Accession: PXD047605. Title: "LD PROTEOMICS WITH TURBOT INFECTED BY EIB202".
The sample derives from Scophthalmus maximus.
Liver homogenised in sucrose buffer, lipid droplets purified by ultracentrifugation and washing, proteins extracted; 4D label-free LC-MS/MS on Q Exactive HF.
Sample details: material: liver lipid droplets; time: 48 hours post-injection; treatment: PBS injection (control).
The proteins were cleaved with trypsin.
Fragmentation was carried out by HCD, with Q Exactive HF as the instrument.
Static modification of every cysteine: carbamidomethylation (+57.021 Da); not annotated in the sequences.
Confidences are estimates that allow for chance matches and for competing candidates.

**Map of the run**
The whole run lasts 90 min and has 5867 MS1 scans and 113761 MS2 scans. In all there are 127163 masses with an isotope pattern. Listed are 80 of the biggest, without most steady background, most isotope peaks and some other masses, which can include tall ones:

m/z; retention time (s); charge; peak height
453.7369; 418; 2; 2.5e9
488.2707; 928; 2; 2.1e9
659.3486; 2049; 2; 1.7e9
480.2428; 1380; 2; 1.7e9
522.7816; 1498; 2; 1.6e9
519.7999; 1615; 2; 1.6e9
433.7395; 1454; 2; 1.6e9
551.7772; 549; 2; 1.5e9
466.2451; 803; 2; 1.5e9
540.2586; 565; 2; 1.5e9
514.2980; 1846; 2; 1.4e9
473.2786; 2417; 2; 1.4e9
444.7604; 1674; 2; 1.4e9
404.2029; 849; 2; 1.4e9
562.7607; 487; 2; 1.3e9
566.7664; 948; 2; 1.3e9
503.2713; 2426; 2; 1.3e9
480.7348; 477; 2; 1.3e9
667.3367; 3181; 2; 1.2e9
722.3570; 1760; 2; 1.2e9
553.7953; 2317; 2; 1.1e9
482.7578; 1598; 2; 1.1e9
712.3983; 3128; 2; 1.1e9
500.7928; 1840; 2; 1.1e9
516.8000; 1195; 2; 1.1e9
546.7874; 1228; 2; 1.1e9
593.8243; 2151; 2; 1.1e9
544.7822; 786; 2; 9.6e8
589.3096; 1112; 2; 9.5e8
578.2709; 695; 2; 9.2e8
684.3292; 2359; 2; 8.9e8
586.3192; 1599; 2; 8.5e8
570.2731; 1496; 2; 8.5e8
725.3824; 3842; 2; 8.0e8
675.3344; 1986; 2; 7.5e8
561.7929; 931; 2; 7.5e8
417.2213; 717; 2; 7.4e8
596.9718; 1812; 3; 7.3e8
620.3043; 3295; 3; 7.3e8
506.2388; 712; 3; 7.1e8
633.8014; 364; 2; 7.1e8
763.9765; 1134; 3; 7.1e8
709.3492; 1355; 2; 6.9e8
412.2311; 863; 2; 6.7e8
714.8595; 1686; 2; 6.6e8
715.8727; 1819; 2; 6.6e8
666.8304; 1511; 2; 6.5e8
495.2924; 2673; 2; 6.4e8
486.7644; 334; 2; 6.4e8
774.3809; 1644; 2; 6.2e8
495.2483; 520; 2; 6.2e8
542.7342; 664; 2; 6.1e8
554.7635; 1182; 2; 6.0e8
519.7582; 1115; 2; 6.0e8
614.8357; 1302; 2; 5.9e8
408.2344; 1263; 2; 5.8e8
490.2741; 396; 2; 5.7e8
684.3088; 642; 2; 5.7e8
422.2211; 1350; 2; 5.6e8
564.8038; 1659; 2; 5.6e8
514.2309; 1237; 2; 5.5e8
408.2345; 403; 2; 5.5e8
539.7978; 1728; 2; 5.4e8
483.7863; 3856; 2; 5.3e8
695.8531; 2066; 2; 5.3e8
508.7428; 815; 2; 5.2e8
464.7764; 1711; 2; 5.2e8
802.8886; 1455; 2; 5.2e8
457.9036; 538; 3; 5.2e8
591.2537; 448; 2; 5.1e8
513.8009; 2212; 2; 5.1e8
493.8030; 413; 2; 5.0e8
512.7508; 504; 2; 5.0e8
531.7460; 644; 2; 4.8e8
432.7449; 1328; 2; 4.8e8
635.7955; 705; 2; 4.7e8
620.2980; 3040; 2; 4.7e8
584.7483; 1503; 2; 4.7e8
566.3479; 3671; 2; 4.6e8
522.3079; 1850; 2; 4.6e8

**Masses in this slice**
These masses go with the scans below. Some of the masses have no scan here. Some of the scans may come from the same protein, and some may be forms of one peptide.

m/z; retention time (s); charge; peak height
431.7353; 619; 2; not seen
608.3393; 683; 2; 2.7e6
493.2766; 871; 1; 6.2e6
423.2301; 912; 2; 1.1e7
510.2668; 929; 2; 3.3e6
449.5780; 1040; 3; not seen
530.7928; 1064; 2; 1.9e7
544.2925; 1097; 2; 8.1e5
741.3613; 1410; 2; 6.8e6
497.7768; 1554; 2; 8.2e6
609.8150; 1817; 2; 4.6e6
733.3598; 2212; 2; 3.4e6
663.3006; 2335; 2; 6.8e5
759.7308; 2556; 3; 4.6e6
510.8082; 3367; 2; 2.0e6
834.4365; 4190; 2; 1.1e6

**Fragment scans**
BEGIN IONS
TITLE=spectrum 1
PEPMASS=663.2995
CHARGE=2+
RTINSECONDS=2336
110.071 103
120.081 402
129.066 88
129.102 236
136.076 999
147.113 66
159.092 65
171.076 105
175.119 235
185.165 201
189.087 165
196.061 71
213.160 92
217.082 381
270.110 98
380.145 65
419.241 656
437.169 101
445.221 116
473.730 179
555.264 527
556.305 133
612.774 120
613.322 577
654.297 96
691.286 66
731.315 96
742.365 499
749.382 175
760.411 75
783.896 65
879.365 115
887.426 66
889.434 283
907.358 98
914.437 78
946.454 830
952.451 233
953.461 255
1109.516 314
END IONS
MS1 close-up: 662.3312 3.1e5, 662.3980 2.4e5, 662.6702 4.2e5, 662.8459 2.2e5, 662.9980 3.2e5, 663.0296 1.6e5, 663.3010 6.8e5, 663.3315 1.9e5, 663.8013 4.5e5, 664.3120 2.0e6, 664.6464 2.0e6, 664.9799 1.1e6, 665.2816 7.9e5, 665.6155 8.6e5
Potential peptides: no confident match

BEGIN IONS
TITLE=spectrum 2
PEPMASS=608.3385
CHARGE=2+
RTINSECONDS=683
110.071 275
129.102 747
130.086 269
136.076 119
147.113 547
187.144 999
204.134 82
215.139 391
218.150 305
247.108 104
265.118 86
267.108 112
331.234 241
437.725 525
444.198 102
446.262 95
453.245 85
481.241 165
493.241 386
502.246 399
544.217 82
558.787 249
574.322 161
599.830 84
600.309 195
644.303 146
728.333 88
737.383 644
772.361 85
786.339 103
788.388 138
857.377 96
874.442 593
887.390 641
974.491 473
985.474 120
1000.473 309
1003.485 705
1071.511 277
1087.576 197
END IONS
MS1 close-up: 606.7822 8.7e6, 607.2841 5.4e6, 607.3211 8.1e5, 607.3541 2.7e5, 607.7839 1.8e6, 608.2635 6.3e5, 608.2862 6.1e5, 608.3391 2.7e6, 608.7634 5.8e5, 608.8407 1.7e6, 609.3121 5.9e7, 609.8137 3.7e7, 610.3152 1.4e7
Potential peptides:
#1 KLSVDEAVAQR, very likely, 90%
Fragment annotation: precursor-NH3²⁺ = 599.83; y(7) = 788.39; y(9) = 974.49; y(10) = 1087.58
Further peaks fit a co-eluting peptide: TLEHYQDLAK [z=2] - y(1) = 147.11; b(2) = 215.14; y(2) = 218.15; y(3) = 331.23; y(4) = 446.26; b(4) = 481.24; y(5) = 574.32; b(5) = 644.30; y(6) = 737.38; b(6) = 772.36; y(7) = 874.44; b(7) = 887.39; b(8) = 1000.47; y(8) = 1003.49; b(9) = 1071.51

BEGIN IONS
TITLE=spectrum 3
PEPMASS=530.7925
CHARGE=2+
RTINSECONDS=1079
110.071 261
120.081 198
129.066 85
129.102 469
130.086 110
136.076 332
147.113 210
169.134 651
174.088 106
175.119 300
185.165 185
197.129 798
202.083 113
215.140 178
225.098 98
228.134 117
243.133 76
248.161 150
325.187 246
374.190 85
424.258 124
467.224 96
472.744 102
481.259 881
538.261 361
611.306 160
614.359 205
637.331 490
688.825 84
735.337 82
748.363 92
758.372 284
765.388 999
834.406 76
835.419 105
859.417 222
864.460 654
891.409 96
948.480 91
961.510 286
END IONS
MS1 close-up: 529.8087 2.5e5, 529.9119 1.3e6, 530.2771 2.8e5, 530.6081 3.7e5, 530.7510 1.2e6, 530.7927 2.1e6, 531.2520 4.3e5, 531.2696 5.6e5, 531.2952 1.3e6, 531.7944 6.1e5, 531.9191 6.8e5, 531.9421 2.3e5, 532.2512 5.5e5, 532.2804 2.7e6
Potential peptides:
#1 VPVQVAYER, near certain, 99%
Fragment annotation: immonium Y = 136.08; a(2) = 169.13; y(1) = 175.12; b(2) = 197.13; VQ internal = 228.13; PVQ internal = 325.19; y(6)-H2O²⁺ = 374.19; b(4) = 424.26; y(3) = 467.22; y(8)-NH3²⁺ = 472.74; y(8)²⁺ = 481.26; y(4) = 538.26; y(5) = 637.33; y(6)-NH3 = 748.36; y(6) = 765.39; y(7) = 864.46; y(8) = 961.51

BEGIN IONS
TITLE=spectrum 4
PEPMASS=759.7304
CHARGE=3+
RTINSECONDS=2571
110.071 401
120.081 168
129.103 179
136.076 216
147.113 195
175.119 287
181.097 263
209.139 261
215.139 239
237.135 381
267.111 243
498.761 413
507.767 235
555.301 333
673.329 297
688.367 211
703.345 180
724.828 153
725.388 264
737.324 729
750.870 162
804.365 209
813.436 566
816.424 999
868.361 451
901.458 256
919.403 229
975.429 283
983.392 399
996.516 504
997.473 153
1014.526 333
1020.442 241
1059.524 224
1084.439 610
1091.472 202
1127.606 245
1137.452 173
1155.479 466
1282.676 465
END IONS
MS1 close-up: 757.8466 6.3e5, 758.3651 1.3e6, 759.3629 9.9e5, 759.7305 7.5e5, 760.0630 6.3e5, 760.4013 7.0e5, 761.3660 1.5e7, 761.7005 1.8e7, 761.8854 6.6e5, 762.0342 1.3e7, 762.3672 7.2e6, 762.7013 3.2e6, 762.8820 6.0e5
Potential peptides:
#1 STITTTTITETSQVPSFHGIR, toss-up, 60%
Fragment annotation: immonium H = 110.07; immonium F = 120.08; y(1) = 175.12; y(10)-H2O²⁺ = 555.30; y(7) = 813.44; y(10) = 1127.61

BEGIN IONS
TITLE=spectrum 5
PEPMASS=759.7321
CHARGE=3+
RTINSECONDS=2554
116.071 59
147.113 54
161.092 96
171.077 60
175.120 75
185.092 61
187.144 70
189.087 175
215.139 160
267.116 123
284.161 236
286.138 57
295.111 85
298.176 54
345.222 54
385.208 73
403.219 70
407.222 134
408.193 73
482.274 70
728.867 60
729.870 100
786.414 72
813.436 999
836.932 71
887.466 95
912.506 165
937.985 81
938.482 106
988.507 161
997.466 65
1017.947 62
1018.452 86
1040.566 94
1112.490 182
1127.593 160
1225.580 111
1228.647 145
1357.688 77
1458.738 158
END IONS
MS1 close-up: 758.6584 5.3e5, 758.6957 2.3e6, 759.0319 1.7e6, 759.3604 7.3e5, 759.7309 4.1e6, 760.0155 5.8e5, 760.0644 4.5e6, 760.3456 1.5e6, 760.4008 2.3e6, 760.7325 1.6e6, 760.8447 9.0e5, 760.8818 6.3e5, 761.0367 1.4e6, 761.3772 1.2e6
Potential peptides:
#1 STITTTTITETSQVPSFHGIR, near certain, 99%
Fragment annotation: a(2) = 161.09; b(2)-H2O = 171.08; y(1) = 175.12; PS internal = 185.09; TI-CO internal = 187.14; b(2) = 189.09; TI internal = 215.14; b(3)-H2O = 284.16; y(3) = 345.22; b(4)-H2O = 385.21; b(4) = 403.22; y(7)²⁺ = 407.22; y(13)²⁺ = 729.87; y(14)²⁺ = 786.41; y(7) = 813.44; y(15)²⁺ = 836.93; y(16)²⁺ = 887.47; y(8) = 912.51; y(17)²⁺ = 937.99; y(17)²⁺ isotope = 938.48; y(18)²⁺ = 988.51; y(9) = 1040.57; y(10) = 1127.59; y(11) = 1228.65; y(12) = 1357.69; y(13) = 1458.74

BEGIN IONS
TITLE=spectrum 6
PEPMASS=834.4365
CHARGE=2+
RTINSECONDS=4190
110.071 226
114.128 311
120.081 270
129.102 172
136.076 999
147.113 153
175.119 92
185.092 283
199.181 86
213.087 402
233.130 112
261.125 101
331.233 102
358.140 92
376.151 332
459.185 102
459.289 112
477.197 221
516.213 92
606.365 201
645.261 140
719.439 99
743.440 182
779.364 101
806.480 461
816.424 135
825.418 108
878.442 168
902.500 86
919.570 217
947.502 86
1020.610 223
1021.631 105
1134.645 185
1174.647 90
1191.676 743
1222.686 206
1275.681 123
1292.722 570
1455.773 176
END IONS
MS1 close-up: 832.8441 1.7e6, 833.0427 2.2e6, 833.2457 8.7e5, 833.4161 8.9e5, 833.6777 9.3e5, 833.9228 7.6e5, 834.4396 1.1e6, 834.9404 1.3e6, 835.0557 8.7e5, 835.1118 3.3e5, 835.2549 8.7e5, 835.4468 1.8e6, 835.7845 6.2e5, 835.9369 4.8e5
Potential peptides:
#1 DPYTGNTISLFQALK, near certain, 99%
Fragment annotation: immonium F = 120.08; y(1)-H2O = 129.10; immonium Y = 136.08; y(1) = 147.11; a(2) = 185.09; b(2) = 213.09; PY-CO internal = 233.13; PY internal = 261.13; y(3) = 331.23; b(3)-H2O = 358.14; b(3) = 376.15; b(4)-H2O = 459.19; y(4) = 459.29; b(4) = 477.20; b(5)-H2O = 516.21; y(5) = 606.37; y(6) = 719.44; y(7) = 806.48; y(8) = 919.57; y(9) = 1020.61; y(10) = 1134.65; y(11)-NH3 = 1174.65; y(11) = 1191.68; y(12)-NH3 = 1275.68; y(12) = 1292.72; y(13) = 1455.77

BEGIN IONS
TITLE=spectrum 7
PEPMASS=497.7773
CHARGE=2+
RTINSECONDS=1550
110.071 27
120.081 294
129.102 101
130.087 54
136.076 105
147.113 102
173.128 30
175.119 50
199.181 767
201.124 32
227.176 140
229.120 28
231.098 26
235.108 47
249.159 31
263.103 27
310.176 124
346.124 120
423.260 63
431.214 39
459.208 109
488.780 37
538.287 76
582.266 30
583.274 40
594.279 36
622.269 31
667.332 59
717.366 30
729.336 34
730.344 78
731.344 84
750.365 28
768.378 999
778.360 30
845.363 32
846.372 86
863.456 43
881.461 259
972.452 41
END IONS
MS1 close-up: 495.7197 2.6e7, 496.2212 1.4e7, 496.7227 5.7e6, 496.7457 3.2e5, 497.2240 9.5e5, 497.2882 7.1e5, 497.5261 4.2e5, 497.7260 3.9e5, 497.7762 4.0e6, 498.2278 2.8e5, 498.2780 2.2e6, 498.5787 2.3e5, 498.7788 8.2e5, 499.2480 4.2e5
Potential peptides:
#1 IITEDLYK, near certain, 99%
Fragment annotation: y(1)-H2O = 129.10; y(1)-NH3 = 130.09; immonium Y = 136.08; y(1) = 147.11; a(2) = 199.18; DL-CO internal = 201.12; b(2) = 227.18; DL internal = 229.12; TE internal = 231.10; y(2) = 310.18; TED internal = 346.12; y(3) = 423.26; ITED internal = 459.21; y(4) = 538.29; y(5) = 667.33; y(6)-H2O = 750.37; y(6) = 768.38; y(7)-H2O = 863.46; y(7) = 881.46

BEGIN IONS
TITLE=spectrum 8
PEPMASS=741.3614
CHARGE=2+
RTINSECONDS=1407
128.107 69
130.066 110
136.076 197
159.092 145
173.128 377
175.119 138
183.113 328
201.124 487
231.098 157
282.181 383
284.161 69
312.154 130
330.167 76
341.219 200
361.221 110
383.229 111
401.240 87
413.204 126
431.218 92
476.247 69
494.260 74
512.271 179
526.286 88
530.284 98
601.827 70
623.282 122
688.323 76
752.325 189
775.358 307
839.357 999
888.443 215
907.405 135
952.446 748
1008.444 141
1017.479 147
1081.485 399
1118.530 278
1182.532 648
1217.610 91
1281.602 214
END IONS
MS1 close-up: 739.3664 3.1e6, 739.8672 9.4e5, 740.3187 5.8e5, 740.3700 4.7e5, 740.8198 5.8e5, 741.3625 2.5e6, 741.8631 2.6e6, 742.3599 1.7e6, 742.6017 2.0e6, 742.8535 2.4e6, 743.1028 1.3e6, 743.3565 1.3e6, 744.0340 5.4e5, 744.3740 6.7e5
Potential peptides:
#1 VTVTEISEM[Oxidation]DSVR, near certain, 99%
Fragment annotation: a(2) = 173.13; y(1) = 175.12; b(2)-H2O = 183.11; b(2) = 201.12; TE internal = 231.10; b(3)-H2O = 282.18; VTE-H2O internal = 312.15; VTE internal = 330.17; y(3) = 361.22; b(4)-H2O = 383.23; b(4) = 401.24; y(4) = 476.25; b(5)-H2O = 512.27; b(5) = 530.28; y(5) = 623.28; y(6)-CH4SO = 688.32; y(6) = 752.33; y(7)-CH4SO = 775.36; y(7) = 839.36; y(8)-CH4SO = 888.44; y(8) = 952.45; y(9) = 1081.49; y(10)-CH4SO = 1118.53; y(10) = 1182.53; y(11)-CH4SO = 1217.61; y(11) = 1281.60

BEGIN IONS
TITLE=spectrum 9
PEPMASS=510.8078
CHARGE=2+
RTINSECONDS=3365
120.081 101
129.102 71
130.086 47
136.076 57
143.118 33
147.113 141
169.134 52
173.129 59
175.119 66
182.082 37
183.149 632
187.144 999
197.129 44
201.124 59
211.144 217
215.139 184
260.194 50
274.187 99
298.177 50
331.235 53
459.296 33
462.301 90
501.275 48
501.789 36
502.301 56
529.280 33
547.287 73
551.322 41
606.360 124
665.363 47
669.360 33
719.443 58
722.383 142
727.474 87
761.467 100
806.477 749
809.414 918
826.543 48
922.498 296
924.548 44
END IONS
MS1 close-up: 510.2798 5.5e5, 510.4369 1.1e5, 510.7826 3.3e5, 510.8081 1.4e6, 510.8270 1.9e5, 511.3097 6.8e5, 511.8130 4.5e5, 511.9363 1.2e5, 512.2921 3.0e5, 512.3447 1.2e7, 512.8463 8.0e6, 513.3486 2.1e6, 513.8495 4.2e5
Compared with scan 6, this peptide measures about 647.26 Da lighter. The peaks in common include scan 6's y(1), y(3), y(4), y(5), y(6) and y(7).
Potential peptides:
#1 TISLFQALK, near certain, 99%
Fragment annotation: immonium F = 120.08; y(1)-H2O = 129.10; y(1)-NH3 = 130.09; y(1) = 147.11; IS-CO internal = 173.13; a(2) = 187.14; b(2)-H2O = 197.13; IS internal = 201.12; b(2) = 215.14; y(2) = 260.19; y(3) = 331.24; y(4) = 459.30; precursor-NH3²⁺ = 502.30; y(5) = 606.36; y(6) = 719.44; y(7) = 806.48

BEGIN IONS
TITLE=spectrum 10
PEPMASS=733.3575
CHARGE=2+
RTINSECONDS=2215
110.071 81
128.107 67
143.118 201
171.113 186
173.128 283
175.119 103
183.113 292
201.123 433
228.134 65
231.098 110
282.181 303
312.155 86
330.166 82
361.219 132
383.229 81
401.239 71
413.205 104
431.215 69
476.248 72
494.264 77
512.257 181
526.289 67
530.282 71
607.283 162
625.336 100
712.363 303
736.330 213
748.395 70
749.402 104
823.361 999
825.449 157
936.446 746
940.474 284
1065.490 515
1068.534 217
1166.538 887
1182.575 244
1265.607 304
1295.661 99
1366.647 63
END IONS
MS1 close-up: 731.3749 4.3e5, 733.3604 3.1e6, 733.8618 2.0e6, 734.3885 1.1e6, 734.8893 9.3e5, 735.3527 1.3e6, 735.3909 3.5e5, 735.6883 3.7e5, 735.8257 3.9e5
Against scan 8, the neutral mass is about 16.01 Da lighter. Shared peaks include scan 8's b(2), b(4), b(5), y(1), y(3) and y(4). Shifted by that mass: scan 8's y(5) to 607.28, y(6) to 736.33, y(7) to 823.36, y(8) to 936.45, y(9) to 1065.49.
Potential peptides:
#1 VTVTEISEMDSVR, very likely, 90%
Fragment annotation: a(2) = 173.13; y(1) = 175.12; b(2)-H2O = 183.11; b(2) = 201.12; TE internal = 231.10; b(3)-H2O = 282.18; VTE-H2O internal = 312.16; VTE internal = 330.17; y(3) = 361.22; b(4)-H2O = 383.23; b(4) = 401.24; TVTE internal = 431.22; y(4) = 476.25; b(5) = 530.28; y(5) = 607.28; y(6) = 736.33; y(7) = 823.36; y(8) = 936.45; y(9) = 1065.49; y(10) = 1166.54; y(11) = 1265.61; y(12) = 1366.65
Further peaks fit a co-eluting peptide: AVLNQDISLSYSR [z=2] - b(2) = 171.11; y(6) = 712.36; y(7) = 825.45; y(8) = 940.47; y(9) = 1068.53; y(10) = 1182.58; y(11) = 1295.66

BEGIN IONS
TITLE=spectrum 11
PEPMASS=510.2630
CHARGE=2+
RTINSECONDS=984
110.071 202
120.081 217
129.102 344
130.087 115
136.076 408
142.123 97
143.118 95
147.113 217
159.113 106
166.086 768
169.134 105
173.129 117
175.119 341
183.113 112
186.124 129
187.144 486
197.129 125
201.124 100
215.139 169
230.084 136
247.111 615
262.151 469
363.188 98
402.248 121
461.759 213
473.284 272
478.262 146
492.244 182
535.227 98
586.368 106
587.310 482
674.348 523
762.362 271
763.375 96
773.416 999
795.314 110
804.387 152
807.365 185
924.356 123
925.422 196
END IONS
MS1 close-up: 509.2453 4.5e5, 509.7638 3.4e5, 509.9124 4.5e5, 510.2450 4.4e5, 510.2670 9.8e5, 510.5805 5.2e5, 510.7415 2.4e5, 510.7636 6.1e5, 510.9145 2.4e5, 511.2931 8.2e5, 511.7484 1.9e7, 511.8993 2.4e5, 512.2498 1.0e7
Potential peptides:
#1 VM[Oxidation]VSPLDSR, near certain, 99%
Fragment annotation: y(1) = 175.12; b(2)-CH4SO = 183.11; b(2) = 247.11; y(2) = 262.15; precursor-CH4SO²⁺ = 478.26; y(5) = 587.31; y(6) = 674.35; y(7) = 773.42

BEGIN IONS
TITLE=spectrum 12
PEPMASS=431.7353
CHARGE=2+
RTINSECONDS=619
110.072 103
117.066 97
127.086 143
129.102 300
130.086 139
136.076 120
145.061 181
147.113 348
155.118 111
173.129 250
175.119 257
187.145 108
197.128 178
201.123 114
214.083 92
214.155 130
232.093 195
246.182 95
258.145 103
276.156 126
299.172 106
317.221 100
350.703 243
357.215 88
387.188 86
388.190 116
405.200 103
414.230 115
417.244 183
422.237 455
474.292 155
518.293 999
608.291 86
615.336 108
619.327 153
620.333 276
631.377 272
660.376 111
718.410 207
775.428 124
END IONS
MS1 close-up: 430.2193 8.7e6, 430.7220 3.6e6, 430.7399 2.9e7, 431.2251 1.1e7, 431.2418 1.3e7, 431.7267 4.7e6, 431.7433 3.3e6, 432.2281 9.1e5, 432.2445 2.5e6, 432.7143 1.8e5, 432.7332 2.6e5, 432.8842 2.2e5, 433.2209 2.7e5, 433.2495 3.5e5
Potential peptides:
#1 SGSITIER, near certain, 98%
Fragment annotation: a(2) = 117.07; b(2) = 145.06; y(1) = 175.12; b(3)-H2O = 214.08; b(3) = 232.09; GSI internal = 258.15; y(6)-H2O²⁺ = 350.70; y(3) = 417.24; y(4) = 518.29; y(5) = 631.38; y(6) = 718.41; y(7) = 775.43

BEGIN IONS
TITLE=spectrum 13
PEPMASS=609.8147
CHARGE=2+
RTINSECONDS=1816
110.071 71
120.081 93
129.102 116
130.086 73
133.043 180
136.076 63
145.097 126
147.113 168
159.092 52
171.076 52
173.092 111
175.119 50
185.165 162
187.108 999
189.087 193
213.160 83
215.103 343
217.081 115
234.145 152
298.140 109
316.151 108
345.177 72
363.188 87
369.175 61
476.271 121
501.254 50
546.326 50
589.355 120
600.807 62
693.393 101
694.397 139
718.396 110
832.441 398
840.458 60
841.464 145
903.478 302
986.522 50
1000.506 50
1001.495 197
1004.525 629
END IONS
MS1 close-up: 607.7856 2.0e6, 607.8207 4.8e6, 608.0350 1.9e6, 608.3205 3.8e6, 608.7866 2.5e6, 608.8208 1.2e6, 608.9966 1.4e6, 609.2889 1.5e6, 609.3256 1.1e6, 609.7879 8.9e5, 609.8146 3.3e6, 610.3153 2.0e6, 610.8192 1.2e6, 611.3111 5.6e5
Potential peptides:
#1 DVTANELLESK, near certain, 99%
Fragment annotation: y(1)-H2O = 129.10; y(1)-NH3 = 130.09; TA-CO internal = 145.10; y(1) = 147.11; TA internal = 173.09; a(2) = 187.11; ES-CO internal = 189.09; b(2) = 215.10; ES internal = 217.08; y(2) = 234.15; b(3)-H2O = 298.14; b(3) = 316.15; y(3)-H2O = 345.18; y(3) = 363.19; b(4)-H2O = 369.18; y(4) = 476.27; y(5) = 589.36; precursor-H2O²⁺ = 600.81; y(6) = 718.40; y(7) = 832.44; y(8) = 903.48; y(9)-H2O = 986.52; y(9) = 1004.53

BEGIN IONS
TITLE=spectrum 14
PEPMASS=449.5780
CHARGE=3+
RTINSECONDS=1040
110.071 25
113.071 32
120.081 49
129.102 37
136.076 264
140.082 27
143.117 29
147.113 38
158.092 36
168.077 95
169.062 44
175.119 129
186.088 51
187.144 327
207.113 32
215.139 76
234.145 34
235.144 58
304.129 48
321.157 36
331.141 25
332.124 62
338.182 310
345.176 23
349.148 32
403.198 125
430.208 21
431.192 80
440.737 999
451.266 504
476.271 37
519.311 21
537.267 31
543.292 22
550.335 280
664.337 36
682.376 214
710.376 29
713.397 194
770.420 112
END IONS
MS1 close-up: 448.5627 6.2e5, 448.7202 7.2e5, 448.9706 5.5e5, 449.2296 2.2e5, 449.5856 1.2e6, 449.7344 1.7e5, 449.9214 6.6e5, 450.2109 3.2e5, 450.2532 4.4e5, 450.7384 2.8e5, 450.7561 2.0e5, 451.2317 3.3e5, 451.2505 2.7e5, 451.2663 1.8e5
Relative to scan 13, the neutral mass is about 128.10 Da heavier. The peaks in common include scan 13's y(1), y(2) and y(4).
Potential peptides:
#1 KDVTANELLESK, very likely, 90%
Fragment annotation: y(1)-H2O = 129.10; y(1) = 147.11; y(2) = 234.15; y(3)-H2O = 345.18; y(4) = 476.27; y(10)-H2O²⁺ = 543.29
Further peaks fit a co-eluting peptide: QGYVIYR [z=2] - y(1) = 175.12; b(2) = 186.09; y(2) = 338.18; b(3) = 349.15; y(3) = 451.27; y(4) = 550.34; y(5) = 713.40; y(6) = 770.42

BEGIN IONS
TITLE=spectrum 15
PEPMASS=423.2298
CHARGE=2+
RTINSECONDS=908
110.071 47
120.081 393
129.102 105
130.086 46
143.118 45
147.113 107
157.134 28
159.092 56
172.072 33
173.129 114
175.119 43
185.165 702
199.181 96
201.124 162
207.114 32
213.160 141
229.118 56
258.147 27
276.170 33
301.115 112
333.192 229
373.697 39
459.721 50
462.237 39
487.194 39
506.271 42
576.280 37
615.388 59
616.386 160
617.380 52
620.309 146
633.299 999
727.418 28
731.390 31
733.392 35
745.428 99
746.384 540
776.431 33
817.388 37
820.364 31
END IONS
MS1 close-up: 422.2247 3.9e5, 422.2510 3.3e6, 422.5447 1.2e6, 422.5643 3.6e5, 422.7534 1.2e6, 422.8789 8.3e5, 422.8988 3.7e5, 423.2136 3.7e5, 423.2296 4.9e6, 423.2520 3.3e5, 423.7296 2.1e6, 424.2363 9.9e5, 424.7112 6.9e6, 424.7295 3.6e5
Potential peptides:
#1 VLGNEWK, very likely, 95%
Fragment annotation: y(1)-H2O = 129.10; y(1)-NH3 = 130.09; y(1) = 147.11; immonium W = 159.09; GN internal = 172.07; a(2) = 185.17; b(2) = 213.16; GNE internal = 301.12; y(2) = 333.19; y(6)²⁺ = 373.70; y(3) = 462.24; GNEW internal = 487.19; y(4) = 576.28; y(5) = 633.30; y(6) = 746.38

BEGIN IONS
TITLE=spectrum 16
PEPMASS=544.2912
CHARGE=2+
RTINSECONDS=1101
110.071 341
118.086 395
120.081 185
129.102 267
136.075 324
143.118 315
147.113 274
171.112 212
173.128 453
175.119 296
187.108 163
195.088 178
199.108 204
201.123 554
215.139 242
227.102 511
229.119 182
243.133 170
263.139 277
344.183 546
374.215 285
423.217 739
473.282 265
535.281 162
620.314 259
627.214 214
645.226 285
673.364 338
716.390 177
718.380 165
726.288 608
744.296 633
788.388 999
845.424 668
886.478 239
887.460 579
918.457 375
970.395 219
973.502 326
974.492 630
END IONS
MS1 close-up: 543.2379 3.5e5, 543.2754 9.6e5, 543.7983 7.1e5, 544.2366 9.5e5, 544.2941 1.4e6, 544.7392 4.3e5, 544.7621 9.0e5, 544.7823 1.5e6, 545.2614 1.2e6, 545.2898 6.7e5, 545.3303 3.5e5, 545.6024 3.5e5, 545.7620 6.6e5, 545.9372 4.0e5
Potential peptides:
#1 LSVDEAVAQR, near certain, 99%
Fragment annotation: a(2) = 173.13; y(1) = 175.12; b(2) = 201.12; y(3) = 374.22; y(4) = 473.28; precursor-H2O²⁺ = 535.28; y(6) = 673.36; y(7) = 788.39; y(8) = 887.46; y(9) = 974.49

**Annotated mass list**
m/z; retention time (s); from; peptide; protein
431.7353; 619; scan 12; SGSITIER; Epiplakin-like (A0A8D3CZX9)
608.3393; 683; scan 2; KLSVDEAVAQR; Epiplakin-like (A0A8D3CZX9)
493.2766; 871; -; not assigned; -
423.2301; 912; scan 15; VLGNEWK; Epiplakin-like (A0A8D3CZX9)
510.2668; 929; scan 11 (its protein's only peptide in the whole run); VM[Oxidation]VSPLDSR; Uncharacterized protein (A0A6A4TWD9) (rests on one peptide)
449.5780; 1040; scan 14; KDVTANELLESK; Epiplakin-like (A0A8D3CZX9)
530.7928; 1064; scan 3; VPVQVAYER; Epiplakin-like (A0A8D3CZX9)
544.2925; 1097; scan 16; LSVDEAVAQR; Epiplakin-like (A0A8D3CZX9)
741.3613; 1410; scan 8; VTVTEISEM[Oxidation]DSVR; Epiplakin-like (A0A8D3CZX9)
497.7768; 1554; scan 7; IITEDLYK; Epiplakin-like (A0A8D3CZX9)
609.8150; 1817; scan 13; DVTANELLESK; Epiplakin-like (A0A8D3CZX9)
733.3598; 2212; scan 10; VTVTEISEMDSVR; Epiplakin-like (A0A8D3CZX9)
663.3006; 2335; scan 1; not assigned; -
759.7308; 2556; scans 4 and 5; STITTTTITETSQVPSFHGIR; Epiplakin-like (A0A8D3CZX9)
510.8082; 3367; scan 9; TISLFQALK; Epiplakin-like (A0A8D3CZX9)
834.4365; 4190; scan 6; DPYTGNTISLFQALK; Epiplakin-like (A0A8D3CZX9)

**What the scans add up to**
- Scans 2, 3, 5, 6, 7, 8, 9, 10, 12, 13, 14, 15 and 16: 12 peptides of Epiplakin-like (A0A8D3CZX9). These scans cover residues 1549-1568, 1575-1587, 1645-1662, 1683-1691, 1722-1730, 1842-1849, 1998-2012 and 2167-2187 of its 3404 residues. Scan 4 may belong here too.